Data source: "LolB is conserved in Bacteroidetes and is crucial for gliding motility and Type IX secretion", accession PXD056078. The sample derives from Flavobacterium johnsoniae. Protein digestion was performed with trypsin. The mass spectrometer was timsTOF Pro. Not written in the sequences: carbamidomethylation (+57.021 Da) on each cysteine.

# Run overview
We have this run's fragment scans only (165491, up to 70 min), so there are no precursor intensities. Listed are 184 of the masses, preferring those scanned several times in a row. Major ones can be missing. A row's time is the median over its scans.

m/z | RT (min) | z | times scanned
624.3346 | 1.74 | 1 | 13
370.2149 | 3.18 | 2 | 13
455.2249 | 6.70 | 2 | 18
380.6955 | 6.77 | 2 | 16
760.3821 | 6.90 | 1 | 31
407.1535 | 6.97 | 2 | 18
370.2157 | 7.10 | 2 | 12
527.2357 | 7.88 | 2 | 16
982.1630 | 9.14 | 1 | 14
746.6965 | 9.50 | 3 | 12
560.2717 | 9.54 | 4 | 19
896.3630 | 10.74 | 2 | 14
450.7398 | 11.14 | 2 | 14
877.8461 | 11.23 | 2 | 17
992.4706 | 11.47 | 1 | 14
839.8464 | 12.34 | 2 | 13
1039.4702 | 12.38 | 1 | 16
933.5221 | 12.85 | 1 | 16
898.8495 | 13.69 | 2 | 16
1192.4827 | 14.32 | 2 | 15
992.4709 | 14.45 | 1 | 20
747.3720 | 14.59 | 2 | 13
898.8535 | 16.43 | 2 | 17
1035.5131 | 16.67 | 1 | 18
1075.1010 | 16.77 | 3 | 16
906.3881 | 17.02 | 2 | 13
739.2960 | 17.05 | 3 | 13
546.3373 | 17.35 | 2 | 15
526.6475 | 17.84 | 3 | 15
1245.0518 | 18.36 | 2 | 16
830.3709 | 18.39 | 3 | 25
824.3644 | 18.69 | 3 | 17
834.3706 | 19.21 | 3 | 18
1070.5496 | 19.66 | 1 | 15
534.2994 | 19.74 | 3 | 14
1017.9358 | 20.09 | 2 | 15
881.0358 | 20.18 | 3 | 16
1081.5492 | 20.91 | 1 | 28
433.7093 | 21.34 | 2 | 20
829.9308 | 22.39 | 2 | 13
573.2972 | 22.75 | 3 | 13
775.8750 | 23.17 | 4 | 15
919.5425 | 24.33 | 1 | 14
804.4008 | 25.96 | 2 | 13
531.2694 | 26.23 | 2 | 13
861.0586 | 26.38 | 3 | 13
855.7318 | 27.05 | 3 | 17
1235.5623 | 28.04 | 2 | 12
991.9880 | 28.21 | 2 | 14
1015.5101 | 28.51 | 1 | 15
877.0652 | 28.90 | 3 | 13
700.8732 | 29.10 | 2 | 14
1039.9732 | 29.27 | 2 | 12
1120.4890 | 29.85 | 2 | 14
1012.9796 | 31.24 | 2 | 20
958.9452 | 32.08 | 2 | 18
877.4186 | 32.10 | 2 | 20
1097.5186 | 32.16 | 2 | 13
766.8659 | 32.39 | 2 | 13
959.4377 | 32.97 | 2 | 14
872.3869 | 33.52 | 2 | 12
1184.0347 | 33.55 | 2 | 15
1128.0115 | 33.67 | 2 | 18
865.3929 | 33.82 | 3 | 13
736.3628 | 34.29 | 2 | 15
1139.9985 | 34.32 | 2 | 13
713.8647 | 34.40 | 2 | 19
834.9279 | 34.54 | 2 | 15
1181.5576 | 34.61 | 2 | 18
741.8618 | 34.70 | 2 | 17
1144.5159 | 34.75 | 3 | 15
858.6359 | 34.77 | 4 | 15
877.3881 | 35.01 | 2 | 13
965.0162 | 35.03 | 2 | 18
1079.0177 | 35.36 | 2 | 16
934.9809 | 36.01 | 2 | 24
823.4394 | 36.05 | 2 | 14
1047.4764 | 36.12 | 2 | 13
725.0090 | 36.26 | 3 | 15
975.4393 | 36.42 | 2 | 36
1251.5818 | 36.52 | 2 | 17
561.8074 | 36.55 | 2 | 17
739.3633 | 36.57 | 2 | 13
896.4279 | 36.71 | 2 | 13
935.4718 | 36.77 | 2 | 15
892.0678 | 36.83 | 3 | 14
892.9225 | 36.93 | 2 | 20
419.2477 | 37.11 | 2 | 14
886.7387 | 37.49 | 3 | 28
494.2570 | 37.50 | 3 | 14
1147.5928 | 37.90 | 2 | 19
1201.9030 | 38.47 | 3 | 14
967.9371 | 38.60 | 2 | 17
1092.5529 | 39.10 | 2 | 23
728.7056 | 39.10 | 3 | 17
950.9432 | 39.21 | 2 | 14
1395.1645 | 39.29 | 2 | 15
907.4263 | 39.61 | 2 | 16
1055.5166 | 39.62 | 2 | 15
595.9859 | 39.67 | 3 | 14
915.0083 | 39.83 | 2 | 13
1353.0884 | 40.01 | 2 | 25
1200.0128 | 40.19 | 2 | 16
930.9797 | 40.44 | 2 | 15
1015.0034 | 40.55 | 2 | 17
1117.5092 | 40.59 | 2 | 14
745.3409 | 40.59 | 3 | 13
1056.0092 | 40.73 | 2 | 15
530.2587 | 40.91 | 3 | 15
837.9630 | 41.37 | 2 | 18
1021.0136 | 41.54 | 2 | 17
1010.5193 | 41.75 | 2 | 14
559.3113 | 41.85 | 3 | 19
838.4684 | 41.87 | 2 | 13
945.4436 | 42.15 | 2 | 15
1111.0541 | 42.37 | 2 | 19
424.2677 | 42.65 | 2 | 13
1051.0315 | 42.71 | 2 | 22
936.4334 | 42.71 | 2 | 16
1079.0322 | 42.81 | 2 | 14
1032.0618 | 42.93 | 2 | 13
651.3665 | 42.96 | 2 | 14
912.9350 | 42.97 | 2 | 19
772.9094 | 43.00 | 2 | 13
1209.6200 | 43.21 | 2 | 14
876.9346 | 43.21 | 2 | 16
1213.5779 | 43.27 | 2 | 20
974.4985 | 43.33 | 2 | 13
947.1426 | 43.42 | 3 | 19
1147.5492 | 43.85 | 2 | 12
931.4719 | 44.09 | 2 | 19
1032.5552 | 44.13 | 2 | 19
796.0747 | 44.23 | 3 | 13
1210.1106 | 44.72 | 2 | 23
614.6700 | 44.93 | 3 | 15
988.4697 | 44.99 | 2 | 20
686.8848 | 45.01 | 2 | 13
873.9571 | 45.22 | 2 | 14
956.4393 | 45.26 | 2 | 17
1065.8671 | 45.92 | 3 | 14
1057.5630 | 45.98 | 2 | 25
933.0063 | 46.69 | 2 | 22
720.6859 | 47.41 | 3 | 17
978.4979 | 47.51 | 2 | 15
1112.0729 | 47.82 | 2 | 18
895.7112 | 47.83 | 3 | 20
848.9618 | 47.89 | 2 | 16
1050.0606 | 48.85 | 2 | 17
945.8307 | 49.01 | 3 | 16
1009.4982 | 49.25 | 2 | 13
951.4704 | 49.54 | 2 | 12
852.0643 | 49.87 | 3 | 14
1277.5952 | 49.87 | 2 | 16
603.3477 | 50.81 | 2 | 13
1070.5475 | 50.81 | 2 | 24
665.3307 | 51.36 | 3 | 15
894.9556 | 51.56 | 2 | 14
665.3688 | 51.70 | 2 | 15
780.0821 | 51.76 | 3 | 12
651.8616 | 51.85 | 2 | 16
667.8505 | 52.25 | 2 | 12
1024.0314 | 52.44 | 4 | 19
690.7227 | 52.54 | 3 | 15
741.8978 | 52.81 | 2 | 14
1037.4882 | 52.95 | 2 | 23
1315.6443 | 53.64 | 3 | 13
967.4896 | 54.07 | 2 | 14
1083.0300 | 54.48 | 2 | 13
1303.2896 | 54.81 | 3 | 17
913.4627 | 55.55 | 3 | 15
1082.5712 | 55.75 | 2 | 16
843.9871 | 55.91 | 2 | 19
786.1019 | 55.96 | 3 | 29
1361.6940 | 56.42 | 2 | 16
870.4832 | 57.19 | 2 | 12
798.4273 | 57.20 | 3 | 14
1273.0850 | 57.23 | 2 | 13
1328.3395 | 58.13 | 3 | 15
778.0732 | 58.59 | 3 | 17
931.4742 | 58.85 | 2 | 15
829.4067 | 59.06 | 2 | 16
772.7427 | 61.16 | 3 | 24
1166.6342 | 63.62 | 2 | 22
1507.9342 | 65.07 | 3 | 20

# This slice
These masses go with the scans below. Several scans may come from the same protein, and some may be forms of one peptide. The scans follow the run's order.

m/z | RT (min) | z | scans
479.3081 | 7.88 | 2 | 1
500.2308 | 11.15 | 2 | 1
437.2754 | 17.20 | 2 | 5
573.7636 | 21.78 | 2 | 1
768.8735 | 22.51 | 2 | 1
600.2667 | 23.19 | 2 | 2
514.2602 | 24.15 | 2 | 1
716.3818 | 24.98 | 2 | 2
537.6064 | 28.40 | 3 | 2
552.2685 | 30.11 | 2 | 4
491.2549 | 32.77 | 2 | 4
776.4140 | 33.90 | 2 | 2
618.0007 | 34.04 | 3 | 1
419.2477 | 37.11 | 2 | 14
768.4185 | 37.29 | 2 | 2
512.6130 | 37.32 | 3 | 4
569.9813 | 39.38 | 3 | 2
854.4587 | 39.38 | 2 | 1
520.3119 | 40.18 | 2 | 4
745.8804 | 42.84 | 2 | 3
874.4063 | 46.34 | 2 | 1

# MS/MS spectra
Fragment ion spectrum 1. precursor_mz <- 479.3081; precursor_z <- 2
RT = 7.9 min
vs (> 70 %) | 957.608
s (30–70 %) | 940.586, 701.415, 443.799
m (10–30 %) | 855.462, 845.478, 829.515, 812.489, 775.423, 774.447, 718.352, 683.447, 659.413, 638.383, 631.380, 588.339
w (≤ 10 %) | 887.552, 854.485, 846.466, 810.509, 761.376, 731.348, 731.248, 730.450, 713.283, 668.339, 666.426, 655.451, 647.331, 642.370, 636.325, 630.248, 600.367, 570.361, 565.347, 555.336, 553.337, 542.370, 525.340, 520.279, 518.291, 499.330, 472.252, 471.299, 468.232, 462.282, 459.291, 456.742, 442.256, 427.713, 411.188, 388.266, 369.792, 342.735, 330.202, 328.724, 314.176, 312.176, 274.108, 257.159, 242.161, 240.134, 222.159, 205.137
Fragment annotation: 459.291 (y4); 588.339 (y5 +E); 701.415 (y6 +L); 829.515 (y7 +K); 499.330 (b4); 570.361 (b5 +A); 683.447 (b6 +I); 257.159 (y2-H2O); 812.489 (y7-NH3); 553.337 (b5-NH3); 666.426 (b6-NH3); 542.370 (a5); 655.451 (a6); 957.608 (prec)
Proposed peptide: KKLEAIQK (confidence 0.99)
Source protein: Cytochrome c assembly protein (Fjoh_2951, A5FFP0)

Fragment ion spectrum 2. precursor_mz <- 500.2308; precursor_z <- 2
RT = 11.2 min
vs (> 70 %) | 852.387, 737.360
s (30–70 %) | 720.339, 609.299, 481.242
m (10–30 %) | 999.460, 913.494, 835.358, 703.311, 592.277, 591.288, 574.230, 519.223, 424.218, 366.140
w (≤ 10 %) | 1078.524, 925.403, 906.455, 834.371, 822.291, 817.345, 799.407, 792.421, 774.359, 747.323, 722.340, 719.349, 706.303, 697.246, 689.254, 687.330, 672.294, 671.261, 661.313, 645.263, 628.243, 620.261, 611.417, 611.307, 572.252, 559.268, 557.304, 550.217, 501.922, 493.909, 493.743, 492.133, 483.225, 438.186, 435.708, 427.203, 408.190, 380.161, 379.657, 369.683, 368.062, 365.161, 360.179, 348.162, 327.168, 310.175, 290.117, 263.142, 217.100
Fragment annotation: 310.175 (y2 +YK); 424.218 (y3 +N); 481.242 (y4 +G); 609.299 (y5 +Q); 737.360 (y6 +Q); 852.387 (y7 +D); 519.223 (b4); 592.277 (y5-NH3); 720.339 (y6-NH3); 834.371 (y7-H2O); 835.358 (y7-NH3); 999.460 (prec)
Proposed peptide: FDQQGNYK (confidence 0.99)
Source protein: Cytochrome c assembly protein (Fjoh_2951, A5FFP0)

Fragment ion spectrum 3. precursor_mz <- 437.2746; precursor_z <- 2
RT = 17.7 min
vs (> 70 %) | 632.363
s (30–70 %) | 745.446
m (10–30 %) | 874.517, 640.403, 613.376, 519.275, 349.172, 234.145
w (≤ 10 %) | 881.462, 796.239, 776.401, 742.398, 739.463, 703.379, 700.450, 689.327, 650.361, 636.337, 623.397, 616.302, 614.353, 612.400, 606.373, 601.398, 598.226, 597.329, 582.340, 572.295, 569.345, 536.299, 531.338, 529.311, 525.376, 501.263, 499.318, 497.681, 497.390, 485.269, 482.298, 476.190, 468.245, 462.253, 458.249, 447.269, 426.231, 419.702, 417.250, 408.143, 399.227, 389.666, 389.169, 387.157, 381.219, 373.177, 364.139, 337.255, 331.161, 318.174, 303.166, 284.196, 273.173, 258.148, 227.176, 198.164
Fragment annotation: 234.145 (y2 +SK); 349.172 (y3 +D); 462.253 (y4 +I); 519.275 (y5 +G); 632.363 (y6 +I); 745.446 (y7 +I); 525.376 (b5); 640.403 (b6 +D); 331.161 (y3-H2O); 501.263 (y5-H2O); 614.353 (y6-H2O); 227.176 (II internal); 284.196 (IIG internal); 399.227 (IGID internal)
Proposed peptide: KIIGIDSK (confidence 0.99)
Source protein: Cytochrome c assembly protein (Fjoh_2951, A5FFP0)

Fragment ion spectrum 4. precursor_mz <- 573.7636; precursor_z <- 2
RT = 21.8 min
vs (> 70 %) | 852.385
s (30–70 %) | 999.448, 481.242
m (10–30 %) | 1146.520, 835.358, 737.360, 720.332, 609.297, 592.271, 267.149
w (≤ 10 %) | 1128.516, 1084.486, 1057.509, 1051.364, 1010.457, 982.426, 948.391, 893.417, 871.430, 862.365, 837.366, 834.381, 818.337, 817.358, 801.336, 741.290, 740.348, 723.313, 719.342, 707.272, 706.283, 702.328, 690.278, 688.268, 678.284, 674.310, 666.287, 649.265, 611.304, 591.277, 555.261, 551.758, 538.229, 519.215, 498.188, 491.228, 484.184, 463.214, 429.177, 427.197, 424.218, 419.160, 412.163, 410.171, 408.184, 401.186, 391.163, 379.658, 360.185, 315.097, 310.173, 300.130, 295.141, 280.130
Compared with scan 2, the neutral mass is about 147.07 Da heavier. Recurring here: that scan's y2, y3, y4, y5, y6 and y7. Shifted by that mass: scan 2's b4 to 666.287 (b5 here).
Fragment annotation: 310.173 (y2 +YK); 424.218 (y3 +N); 481.242 (y4 +G); 609.297 (y5 +Q); 737.360 (y6 +Q); 852.385 (y7 +D); 999.448 (y8 +F); 295.141 (b2 +FF); 410.171 (b3 +D); 538.229 (b4 +Q); 666.287 (b5 +Q); 723.313 (b6 +G); 837.366 (b7 +N); 592.271 (y5-NH3); 720.332 (y6-NH3); 834.381 (y7-H2O); 835.358 (y7-NH3); 982.426 (y8-NH3); 491.228 (y8-H2O 2+); 649.265 (b5-NH3); 706.283 (b6-NH3); 267.149 (a2); 1146.520 (prec); 300.130 (QGN internal); 391.163 (FDQ internal)
Proposed peptide: FFDQQGNYK (confidence 0.99)
Source protein: Cytochrome c assembly protein (Fjoh_2951, A5FFP0)

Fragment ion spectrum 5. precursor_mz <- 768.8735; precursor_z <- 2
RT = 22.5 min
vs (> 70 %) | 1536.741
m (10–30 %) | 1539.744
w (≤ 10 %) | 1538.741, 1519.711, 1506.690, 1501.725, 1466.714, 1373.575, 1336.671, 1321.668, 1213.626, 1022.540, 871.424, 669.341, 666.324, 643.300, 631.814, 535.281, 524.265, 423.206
Fragment annotation: 535.281 (y5); 666.324 (y6 +M); 1022.540 (y9 +KEV); 1336.671 (y12 +GQE); 643.300 (b6); 871.424 (b8 +EV); 631.814 (y11-NH3 2+); 1536.741 (prec)
Proposed peptide: AEGQEKEVMLMGSK (confidence 0.90)
Source protein: Cytochrome c assembly protein (Fjoh_2951, A5FFP0)

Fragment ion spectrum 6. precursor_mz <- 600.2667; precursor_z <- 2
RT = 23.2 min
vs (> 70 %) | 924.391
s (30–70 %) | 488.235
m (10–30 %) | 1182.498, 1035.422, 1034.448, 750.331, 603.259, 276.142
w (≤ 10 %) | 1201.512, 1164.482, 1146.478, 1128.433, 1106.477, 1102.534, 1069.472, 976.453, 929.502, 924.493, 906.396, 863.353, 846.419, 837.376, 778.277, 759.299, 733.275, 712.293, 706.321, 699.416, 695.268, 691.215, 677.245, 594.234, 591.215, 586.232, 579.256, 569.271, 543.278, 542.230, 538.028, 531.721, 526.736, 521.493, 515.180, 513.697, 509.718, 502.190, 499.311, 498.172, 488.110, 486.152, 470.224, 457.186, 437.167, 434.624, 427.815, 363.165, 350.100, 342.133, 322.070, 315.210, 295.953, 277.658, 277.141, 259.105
Fragment annotation: 488.235 (y4); 603.259 (y5 +D); 750.331 (y6 +F); 837.376 (y7 +S); 526.736 (y9 2+ +QS); 363.165 (b3 +FQS); 712.293 (b6 +SFD); 924.391 (b8 +PD); 470.224 (y4-H2O); 586.232 (y5-NH3); 906.396 (y8-H2O); 1034.448 (y9-H2O); 259.105 (b2-NH3); 579.256 (b5-H2O); 695.268 (b6-NH3); 1035.422 (b9-H2O); 437.167 (SSFD internal)
Proposed peptide: FQSSFDPDEK (confidence 0.99)
Source protein: Cytochrome c assembly protein (Fjoh_2951, A5FFP0)

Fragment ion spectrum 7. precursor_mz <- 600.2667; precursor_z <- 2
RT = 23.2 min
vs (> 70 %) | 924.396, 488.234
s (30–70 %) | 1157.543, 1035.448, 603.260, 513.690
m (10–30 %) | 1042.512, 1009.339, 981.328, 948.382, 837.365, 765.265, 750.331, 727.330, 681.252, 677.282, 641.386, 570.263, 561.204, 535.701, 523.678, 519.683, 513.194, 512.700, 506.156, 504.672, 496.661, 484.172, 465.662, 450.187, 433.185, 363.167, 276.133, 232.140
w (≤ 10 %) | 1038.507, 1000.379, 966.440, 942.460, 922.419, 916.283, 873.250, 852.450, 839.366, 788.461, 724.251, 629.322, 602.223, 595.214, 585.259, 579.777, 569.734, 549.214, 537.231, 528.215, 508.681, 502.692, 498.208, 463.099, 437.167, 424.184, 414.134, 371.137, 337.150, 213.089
Same precursor as scan 6 and at about the same time. Shared peaks include scan 6's b3, y4, y5, y6 and y7.
Fragment annotation: 488.234 (y4); 603.260 (y5 +D); 750.331 (y6 +F); 837.365 (y7 +S); 924.396 (y8 +S); 276.133 (b2 +FQ); 363.167 (b3 +S); 585.259 (y5-H2O); 437.167 (SSFD internal)
Proposed peptide: FQSSFDPDEK (confidence 0.99)
Source protein: Cytochrome c assembly protein (Fjoh_2951, A5FFP0)

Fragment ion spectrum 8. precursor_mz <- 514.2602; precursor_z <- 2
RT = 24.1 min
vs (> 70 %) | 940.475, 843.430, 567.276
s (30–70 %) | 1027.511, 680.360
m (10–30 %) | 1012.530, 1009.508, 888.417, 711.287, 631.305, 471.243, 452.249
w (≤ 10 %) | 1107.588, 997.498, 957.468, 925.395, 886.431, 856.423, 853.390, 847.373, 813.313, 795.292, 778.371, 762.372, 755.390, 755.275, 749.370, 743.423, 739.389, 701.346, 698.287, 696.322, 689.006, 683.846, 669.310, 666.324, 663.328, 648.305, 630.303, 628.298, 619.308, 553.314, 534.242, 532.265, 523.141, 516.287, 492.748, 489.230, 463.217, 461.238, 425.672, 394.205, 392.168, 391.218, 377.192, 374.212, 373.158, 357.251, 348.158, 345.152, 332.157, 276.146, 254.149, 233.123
Fragment annotation: 452.249 (y4); 567.276 (y5 +D); 680.360 (y6 +L); 843.430 (y7 +Y); 940.475 (y8 +P); 348.158 (b3 +SPY); 461.238 (b4 +L); 663.328 (y6-NH3); 1027.511 (prec); 463.217 (YLDA internal); 489.230 (PYLD internal); 631.305 (PYLDAA internal)
Proposed peptide: SPYLDAAYK (confidence 0.99)
Source protein: Cytochrome c assembly protein (Fjoh_2951, A5FFP0)

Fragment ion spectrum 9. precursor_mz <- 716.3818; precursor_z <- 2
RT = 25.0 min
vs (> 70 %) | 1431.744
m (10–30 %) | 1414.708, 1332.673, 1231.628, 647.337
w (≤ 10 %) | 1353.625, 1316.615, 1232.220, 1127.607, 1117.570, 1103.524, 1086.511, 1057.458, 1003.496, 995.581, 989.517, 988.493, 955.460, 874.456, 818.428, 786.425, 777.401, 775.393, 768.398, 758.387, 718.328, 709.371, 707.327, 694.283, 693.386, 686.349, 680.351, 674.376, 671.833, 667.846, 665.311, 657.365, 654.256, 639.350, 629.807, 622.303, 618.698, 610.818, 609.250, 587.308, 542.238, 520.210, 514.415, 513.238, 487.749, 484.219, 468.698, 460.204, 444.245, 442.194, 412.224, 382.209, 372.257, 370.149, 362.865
Fragment annotation: 647.337 (y5); 775.393 (y6 +Q); 874.456 (y7 +V); 988.493 (y8 +N); 1103.524 (y9 +D); 1231.628 (y10 +K); 1332.673 (y11 +T); 444.245 (b4); 657.365 (b6 +NV); 1086.511 (y9-NH3); 639.350 (b6-H2O); 768.398 (b7-NH3); 1431.744 (prec)
Proposed peptide: VTKDNVQPLMMR (confidence 0.99)
Source protein: Cytochrome c assembly protein (Fjoh_2951, A5FFP0)

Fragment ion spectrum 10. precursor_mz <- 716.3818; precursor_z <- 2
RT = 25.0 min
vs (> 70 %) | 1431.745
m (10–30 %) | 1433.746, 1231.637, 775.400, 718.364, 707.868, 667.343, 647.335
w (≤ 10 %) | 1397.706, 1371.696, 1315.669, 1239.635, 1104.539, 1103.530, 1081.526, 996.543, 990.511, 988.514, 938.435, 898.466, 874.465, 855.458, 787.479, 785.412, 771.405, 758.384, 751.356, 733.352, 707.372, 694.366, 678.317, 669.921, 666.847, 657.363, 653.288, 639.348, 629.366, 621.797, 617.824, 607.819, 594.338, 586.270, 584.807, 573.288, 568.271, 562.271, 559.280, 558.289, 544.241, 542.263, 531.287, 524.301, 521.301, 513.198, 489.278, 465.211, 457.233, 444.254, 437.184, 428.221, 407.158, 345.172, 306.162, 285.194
Same precursor as scan 9 and at about the same time. Shared peaks include scan 9's b4, b6, y5, y6, y7, y8, y9 and y10.
Fragment annotation: 306.162 (y2 +MR); 647.335 (y5 +PLM); 775.400 (y6 +Q); 874.465 (y7 +V); 988.514 (y8 +N); 1103.530 (y9 +D); 1231.637 (y10 +K); 666.847 (y11 2+ +T); 444.254 (b4); 558.289 (b5 +N); 657.363 (b6 +V); 785.412 (b7 +Q); 758.384 (y6-NH3); 607.819 (y10-NH3 2+); 1315.669 (y11-NH3); 639.348 (b6-H2O); 489.278 (b9-H2O 2+); 1239.635 (b11-H2O); 629.366 (a6); 707.372 (prec-H2O 2+); 707.868 (prec-NH3 2+); 1431.745 (prec)
Proposed peptide: VTKDNVQPLMMR (confidence 0.99)
Source protein: Cytochrome c assembly protein (Fjoh_2951, A5FFP0)

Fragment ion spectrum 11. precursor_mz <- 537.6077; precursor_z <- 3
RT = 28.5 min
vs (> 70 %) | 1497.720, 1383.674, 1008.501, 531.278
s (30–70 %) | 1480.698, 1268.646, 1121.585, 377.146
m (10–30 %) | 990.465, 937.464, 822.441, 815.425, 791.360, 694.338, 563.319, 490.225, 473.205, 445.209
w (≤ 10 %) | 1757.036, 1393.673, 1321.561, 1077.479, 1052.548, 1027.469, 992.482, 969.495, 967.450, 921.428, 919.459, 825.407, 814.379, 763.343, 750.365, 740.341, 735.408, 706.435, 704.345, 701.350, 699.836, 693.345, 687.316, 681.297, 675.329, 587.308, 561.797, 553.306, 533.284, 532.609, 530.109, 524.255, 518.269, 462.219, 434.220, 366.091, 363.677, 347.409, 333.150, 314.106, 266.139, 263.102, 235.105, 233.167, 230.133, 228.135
Fragment annotation: 434.220 (y4); 531.278 (y5 +P); 266.139 (y5 2+); 694.338 (y6 +Y); 822.441 (y7 +K); 937.464 (y8 +D); 1008.501 (y9 +A); 1121.585 (y10 +I); 1268.646 (y11 +F); 1383.674 (y12 +D); 1497.720 (y13 +N); 228.135 (b2 +LN); 490.225 (b4 +DF); 919.459 (y8-H2O); 1480.698 (y13-NH3); 473.205 (b4-NH3); 235.105 (DF-CO internal); 263.102 (DF internal); 377.146 (NDF internal)
Proposed peptide: LNDFIADKYPGTEK (confidence 0.99)
Source protein: Cytochrome c assembly protein (Fjoh_2951, A5FFP0)

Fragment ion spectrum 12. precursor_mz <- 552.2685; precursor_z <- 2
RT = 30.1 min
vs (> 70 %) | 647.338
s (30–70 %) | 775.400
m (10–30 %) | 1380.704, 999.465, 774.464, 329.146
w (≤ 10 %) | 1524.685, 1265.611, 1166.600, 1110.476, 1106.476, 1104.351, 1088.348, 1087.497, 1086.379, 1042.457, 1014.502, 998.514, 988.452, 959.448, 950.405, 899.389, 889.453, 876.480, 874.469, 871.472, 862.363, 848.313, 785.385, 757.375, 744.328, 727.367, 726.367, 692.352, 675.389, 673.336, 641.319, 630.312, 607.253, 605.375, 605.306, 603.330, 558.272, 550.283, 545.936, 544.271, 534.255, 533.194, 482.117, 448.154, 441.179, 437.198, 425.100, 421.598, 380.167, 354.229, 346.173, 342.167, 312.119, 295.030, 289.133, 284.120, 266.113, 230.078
Compared with scan 9, the neutral mass is about 328.23 Da lighter. Shared peaks include scan 9's y5, y6 and y7. Moved by the same mass: that scan's b6 to 329.146 (b3 here).
Fragment annotation: 437.198 (y3 +MMR); 550.283 (y4 +L); 647.338 (y5 +P); 775.400 (y6 +Q); 874.469 (y7 +V); 230.078 (b2 +DN); 329.146 (b3 +V); 289.133 (y2-NH3); 630.312 (y5-NH3); 312.119 (b3-NH3)
Proposed peptide: DNVQPLMMR (confidence 0.99)
Source protein: Cytochrome c assembly protein (Fjoh_2951, A5FFP0)

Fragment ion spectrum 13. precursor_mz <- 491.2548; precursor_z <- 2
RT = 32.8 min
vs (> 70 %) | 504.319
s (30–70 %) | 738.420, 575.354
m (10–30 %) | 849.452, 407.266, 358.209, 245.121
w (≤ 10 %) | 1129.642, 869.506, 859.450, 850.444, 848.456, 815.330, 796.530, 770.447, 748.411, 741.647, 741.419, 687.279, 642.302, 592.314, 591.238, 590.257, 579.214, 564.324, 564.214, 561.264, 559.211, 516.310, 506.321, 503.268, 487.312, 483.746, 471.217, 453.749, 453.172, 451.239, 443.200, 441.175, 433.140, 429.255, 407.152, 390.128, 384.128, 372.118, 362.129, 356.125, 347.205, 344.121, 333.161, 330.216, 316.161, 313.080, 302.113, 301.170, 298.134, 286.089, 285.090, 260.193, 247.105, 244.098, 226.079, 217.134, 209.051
Fragment annotation: 260.193 (y2 +IK); 407.266 (y3 +F); 504.319 (y4 +P); 575.354 (y5 +A); 738.420 (y6 +Y); 407.152 (b3 +DQY); 849.452 (y7-NH3); 226.079 (b2-H2O); 390.128 (b3-NH3)
Proposed peptide: DQYAPFIK (confidence 0.99)
Source protein: Cytochrome c assembly protein (Fjoh_2951, A5FFP0)

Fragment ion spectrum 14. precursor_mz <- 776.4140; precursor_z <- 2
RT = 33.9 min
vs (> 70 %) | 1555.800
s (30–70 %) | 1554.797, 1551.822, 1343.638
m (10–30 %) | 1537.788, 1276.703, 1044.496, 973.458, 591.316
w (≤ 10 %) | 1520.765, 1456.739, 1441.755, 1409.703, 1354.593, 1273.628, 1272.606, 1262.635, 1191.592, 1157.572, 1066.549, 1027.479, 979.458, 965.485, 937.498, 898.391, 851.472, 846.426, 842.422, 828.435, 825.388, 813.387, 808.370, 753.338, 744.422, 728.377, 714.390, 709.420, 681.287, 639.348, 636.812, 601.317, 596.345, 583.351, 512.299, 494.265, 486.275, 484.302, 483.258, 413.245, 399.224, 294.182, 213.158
Fragment annotation: 851.472 (y7); 1066.549 (y9 +NT); 1276.703 (y11 +PI); 486.275 (b4); 1551.822 (prec)
Proposed peptide: M[+15.9949]KPINTFSSELLR (confidence 0.90)
Source protein: Cytochrome c assembly protein (Fjoh_2951, A5FFP0)

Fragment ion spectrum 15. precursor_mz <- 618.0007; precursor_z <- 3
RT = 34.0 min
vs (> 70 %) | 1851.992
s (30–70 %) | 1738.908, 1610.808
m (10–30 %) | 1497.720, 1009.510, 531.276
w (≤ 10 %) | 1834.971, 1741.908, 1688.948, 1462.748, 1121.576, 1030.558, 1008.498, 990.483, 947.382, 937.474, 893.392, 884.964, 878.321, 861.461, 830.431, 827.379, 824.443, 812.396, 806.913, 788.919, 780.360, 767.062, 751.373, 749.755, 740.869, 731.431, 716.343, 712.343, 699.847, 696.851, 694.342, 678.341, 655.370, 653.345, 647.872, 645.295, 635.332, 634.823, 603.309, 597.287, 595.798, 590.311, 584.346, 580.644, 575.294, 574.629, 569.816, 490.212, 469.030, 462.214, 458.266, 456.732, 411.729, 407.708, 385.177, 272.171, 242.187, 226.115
Compared with scan 11, this peptide measures about 241.18 Da heavier. The peaks in common include scan 11's y5, y6, y8, y9, y10 and y13.
Fragment annotation: 531.276 (y5); 694.342 (y6 +Y); 411.729 (y7 2+ +K); 937.474 (y8 +D); 1008.498 (y9 +A); 1121.576 (y10 +I); 634.823 (y11 2+ +F); 1497.720 (y13 +ND); 1610.808 (y14 +L); 1738.908 (y15 +K); 242.187 (b2 +IK); 584.346 (b5 +LND); 458.266 (b8 2+ +FIA); 1030.558 (b9 +D); 788.919 (b14 2+); 990.483 (y9-H2O); 1851.992 (prec)
Proposed peptide: IKLNDFIADKYPGTEK (confidence 0.99)
Source protein: Cytochrome c assembly protein (Fjoh_2951, A5FFP0)

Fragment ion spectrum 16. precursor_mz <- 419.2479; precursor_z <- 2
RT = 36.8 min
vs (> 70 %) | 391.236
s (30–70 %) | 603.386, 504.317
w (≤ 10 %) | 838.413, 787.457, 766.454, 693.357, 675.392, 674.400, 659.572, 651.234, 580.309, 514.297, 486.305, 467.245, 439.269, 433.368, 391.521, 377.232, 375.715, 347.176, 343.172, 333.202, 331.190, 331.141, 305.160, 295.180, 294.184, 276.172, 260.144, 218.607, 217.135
Fragment annotation: 294.184 (y2 +FK); 391.236 (y3 +P); 504.317 (y4 +L); 603.386 (y5 +V); 766.454 (y6 +Y); 276.172 (y2-H2O)
Proposed peptide: AYVLPFK (confidence 0.99)
Source protein: Cytochrome c assembly protein (Fjoh_2951, A5FFP0)

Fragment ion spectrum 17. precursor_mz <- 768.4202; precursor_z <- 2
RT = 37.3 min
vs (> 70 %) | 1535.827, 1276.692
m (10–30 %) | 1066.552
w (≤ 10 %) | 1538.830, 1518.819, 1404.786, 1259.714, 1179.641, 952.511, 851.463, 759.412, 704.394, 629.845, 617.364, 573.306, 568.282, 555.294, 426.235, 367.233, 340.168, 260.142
Against scan 14, the neutral mass is about 15.99 Da lighter. The peaks in common include scan 14's y7, y9 and y11.
Fragment annotation: 617.364 (y5); 704.394 (y6 +S); 851.463 (y7 +F); 426.235 (y7 2+); 952.511 (y8 +T); 1066.552 (y9 +N); 1179.641 (y10 +I); 1276.692 (y11 +P); 1404.786 (y12 +K); 260.142 (b2 +MK); 568.282 (b10 2+); 629.845 (y11-H2O 2+); 340.168 (b3-NH3); 759.412 (prec-H2O 2+); 1535.827 (prec); 573.306 (PINTF internal)
Proposed peptide: MKPINTFSSELLR (confidence 0.99)
Source protein: Cytochrome c assembly protein (Fjoh_2951, A5FFP0)

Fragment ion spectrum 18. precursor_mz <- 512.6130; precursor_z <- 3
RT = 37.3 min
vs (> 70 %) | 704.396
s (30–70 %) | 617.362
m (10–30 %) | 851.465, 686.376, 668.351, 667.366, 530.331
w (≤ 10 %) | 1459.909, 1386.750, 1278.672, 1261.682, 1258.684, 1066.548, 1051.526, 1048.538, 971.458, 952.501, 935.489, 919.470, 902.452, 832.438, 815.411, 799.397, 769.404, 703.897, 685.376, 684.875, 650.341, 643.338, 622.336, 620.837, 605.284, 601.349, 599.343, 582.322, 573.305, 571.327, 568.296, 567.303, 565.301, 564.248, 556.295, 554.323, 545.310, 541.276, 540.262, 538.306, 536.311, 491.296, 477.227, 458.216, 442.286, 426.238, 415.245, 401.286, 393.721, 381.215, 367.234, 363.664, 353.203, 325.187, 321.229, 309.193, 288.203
The same neutral mass as scan 17, in a different charge state and at about the same time. The peaks in common include scan 17's y5, y6, y7, y7 2+, y8 and y9.
Fragment annotation: 288.203 (y2 +LR); 401.286 (y3 +L); 530.331 (y4 +E); 617.362 (y5 +S); 704.396 (y6 +S); 851.465 (y7 +F); 426.238 (y7 2+); 952.501 (y8 +T); 1066.548 (y9 +N); 685.376 (b6); 832.438 (b7 +F); 919.470 (b8 +S); 599.343 (y5-H2O); 686.376 (y6-H2O); 935.489 (y8-NH3); 1048.538 (y9-H2O); 1258.684 (y11-H2O); 1386.750 (y12-H2O); 567.303 (b5-NH3); 667.366 (b6-H2O); 668.351 (b6-NH3); 815.411 (b7-NH3); 902.452 (b8-NH3); 325.187 (PIN internal); 573.305 (PINTF internal)
Proposed peptide: MKPINTFSSELLR (confidence 0.99)
Source protein: Cytochrome c assembly protein (Fjoh_2951, A5FFP0)

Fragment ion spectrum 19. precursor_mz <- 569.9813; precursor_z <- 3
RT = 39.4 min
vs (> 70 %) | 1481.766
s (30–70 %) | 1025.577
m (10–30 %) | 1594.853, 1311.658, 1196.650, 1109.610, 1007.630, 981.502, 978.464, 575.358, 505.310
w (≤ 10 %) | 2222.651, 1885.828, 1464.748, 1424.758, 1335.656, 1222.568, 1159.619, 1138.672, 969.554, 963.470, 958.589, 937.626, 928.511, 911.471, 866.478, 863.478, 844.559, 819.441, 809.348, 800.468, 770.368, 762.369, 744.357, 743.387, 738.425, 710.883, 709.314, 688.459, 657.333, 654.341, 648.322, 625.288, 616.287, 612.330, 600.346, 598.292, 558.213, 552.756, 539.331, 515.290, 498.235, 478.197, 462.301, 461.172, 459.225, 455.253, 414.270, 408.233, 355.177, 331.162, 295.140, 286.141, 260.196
Relative to scan 13, the neutral mass is about 726.43 Da heavier. Shared peaks include scan 13's y2, y5 and y6.
Fragment annotation: 260.196 (y2 +IK); 575.358 (y5 +APF); 738.425 (y6 +Y); 866.478 (y7 +Q); 981.502 (y8 +D); 1109.610 (y9 +K); 1196.650 (y10 +S); 1311.658 (y11 +D); 1424.758 (y12 +I); 1481.766 (y13 +G); 1594.853 (y14 +I); 1464.748 (y13-NH3); 286.141 (GID internal); 331.162 (DSK internal); 459.225 (SKDQ internal); 478.197 (DQYA internal)
Proposed peptide: IIGIDSKDQYAPFIK (confidence 0.99)
Source protein: Cytochrome c assembly protein (Fjoh_2951, A5FFP0)

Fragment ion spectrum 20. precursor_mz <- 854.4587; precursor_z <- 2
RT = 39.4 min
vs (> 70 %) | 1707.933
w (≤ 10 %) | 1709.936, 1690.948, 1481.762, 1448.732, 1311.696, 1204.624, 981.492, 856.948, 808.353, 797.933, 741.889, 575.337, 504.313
Fragment annotation: 504.313 (y4); 981.492 (y8); 1481.762 (y13); 797.933 (y14 2+ +I); 1204.624 (b11); 1448.732 (b13 +PF); 1707.933 (prec)
Proposed peptide: IIGIDSKDQYAPFIK (confidence 0.90)
Source protein: Cytochrome c assembly protein (Fjoh_2951, A5FFP0)

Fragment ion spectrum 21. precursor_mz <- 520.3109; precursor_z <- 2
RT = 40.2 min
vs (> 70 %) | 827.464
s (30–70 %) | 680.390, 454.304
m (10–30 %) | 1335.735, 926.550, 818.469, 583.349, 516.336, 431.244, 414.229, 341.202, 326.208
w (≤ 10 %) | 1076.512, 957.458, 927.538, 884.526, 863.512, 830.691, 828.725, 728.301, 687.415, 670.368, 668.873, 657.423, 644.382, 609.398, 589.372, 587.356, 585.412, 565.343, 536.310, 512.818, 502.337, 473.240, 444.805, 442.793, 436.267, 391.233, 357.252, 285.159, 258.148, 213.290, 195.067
Fragment annotation: 357.252 (y3 +PIK); 454.304 (y4 +P); 583.349 (y5 +E); 680.390 (y6 +P); 827.464 (y7 +F); 414.229 (y7 2+); 926.550 (y8 +V); 565.343 (y5-H2O); 473.240 (VFPE internal)
Proposed peptide: IVFPEPPIK (confidence 0.99)
Source protein: Cytochrome c assembly protein (Fjoh_2951, A5FFP0)

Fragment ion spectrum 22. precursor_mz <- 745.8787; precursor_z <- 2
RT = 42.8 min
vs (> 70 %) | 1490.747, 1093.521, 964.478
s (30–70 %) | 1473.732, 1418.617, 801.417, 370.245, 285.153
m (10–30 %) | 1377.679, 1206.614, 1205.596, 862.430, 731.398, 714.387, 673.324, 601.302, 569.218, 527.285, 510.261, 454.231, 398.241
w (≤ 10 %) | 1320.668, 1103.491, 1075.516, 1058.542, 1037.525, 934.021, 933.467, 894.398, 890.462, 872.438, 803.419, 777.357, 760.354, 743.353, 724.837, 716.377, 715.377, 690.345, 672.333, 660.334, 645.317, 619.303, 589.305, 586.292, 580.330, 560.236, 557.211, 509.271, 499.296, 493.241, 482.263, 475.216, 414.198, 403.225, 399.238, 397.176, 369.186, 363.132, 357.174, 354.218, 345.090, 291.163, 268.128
Fragment annotation: 291.163 (y3 +GSK); 454.231 (y4 +Y); 601.302 (y5 +F); 714.387 (y6 +L); 801.417 (y7 +S); 964.478 (y8 +Y); 1093.521 (y9 +E); 1206.614 (y10 +I); 1320.668 (y11 +N); 1377.679 (y12 +G); 285.153 (b3 +IGN); 398.241 (b4 +I); 527.285 (b5 +E); 690.345 (b6 +Y); 890.462 (b8 +SL); 1037.525 (b9 +F); 1075.516 (y9-H2O); 268.128 (b3-NH3); 509.271 (b5-H2O); 510.261 (b5-NH3); 672.333 (b6-H2O); 673.324 (b6-NH3); 760.354 (b7-NH3); 872.438 (b8-H2O); 370.245 (a4); 414.198 (GNIE internal)
Proposed peptide: IGNIEYSLFYGSK (confidence 0.99)
Source protein: Cytochrome c assembly protein (Fjoh_2951, A5FFP0)

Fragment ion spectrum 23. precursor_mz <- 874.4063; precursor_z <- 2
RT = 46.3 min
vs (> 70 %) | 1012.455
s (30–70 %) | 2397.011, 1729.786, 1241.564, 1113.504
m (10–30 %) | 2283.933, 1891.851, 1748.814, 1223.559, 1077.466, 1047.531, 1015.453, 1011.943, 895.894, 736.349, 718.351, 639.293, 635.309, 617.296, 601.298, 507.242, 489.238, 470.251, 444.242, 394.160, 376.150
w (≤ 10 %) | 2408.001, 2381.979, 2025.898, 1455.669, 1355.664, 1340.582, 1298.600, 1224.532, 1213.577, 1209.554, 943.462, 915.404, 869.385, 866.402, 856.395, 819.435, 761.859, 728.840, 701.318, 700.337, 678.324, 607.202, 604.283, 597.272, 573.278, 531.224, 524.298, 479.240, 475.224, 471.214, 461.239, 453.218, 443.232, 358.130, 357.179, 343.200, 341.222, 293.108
Fragment annotation: 639.293 (y5); 915.404 (y7 +FE); 1012.455 (y8 +P); 1113.504 (y9 +T); 1241.564 (y10 +Q); 293.108 (b2 +EY); 394.160 (b3 +T); 507.242 (b4 +I); 635.309 (b5 +Q); 736.349 (b6 +T); 1223.559 (y10-H2O); 1224.532 (y10-NH3); 376.150 (b3-H2O); 489.238 (b4-H2O); 617.296 (b5-H2O); 718.351 (b6-H2O); 343.200 (TIQ internal); 444.242 (TIQT internal)
Proposed peptide: EYTIQTPFEGEFMR (confidence 0.99)
Source protein: Cytochrome c assembly protein (Fjoh_2951, A5FFP0)

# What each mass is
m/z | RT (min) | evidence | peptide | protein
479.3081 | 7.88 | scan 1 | KKLEAIQK | Cytochrome c assembly protein (A5FFP0)
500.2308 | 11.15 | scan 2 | FDQQGNYK | Cytochrome c assembly protein (A5FFP0)
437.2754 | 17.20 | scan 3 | KIIGIDSK | Cytochrome c assembly protein (A5FFP0)
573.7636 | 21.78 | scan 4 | FFDQQGNYK | Cytochrome c assembly protein (A5FFP0)
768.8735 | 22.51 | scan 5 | AEGQEKEVMLMGSK | Cytochrome c assembly protein (A5FFP0)
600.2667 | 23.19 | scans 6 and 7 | FQSSFDPDEK | Cytochrome c assembly protein (A5FFP0)
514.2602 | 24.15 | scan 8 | SPYLDAAYK | Cytochrome c assembly protein (A5FFP0)
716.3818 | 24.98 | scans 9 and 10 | VTKDNVQPLMMR | Cytochrome c assembly protein (A5FFP0)
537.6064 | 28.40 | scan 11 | LNDFIADKYPGTEK | Cytochrome c assembly protein (A5FFP0)
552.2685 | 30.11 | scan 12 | DNVQPLMMR | Cytochrome c assembly protein (A5FFP0)
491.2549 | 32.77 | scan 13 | DQYAPFIK | Cytochrome c assembly protein (A5FFP0)
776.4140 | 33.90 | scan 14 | M[+15.9949]KPINTFSSELLR | Cytochrome c assembly protein (A5FFP0)
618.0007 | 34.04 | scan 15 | IKLNDFIADKYPGTEK | Cytochrome c assembly protein (A5FFP0)
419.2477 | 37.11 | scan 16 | AYVLPFK | Cytochrome c assembly protein (A5FFP0)
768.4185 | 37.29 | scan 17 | MKPINTFSSELLR | Cytochrome c assembly protein (A5FFP0)
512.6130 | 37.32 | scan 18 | MKPINTFSSELLR | Cytochrome c assembly protein (A5FFP0)
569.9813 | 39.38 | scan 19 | IIGIDSKDQYAPFIK | Cytochrome c assembly protein (A5FFP0)
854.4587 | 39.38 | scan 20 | IIGIDSKDQYAPFIK | Cytochrome c assembly protein (A5FFP0)
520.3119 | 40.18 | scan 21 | IVFPEPPIK | Cytochrome c assembly protein (A5FFP0)
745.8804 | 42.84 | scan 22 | IGNIEYSLFYGSK | Cytochrome c assembly protein (A5FFP0)
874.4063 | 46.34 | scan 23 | EYTIQTPFEGEFMR | Cytochrome c assembly protein (A5FFP0)

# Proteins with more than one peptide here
- Scans 1, 2, 3, 4, 5, 6, 7, 8, 9, 10, 11, 12, 13, 14, 15, 16, 17, 18, 19, 20, 21, 22 and 23: 18 peptides of Cytochrome c assembly protein (Fjoh_2951, A5FFP0). These scans cover residues 236-249, 258-269, 279-287, 313-326, 337-372, 408-417, 460-467, 557-569, 613-637 and 639-647 of its 1074 residues.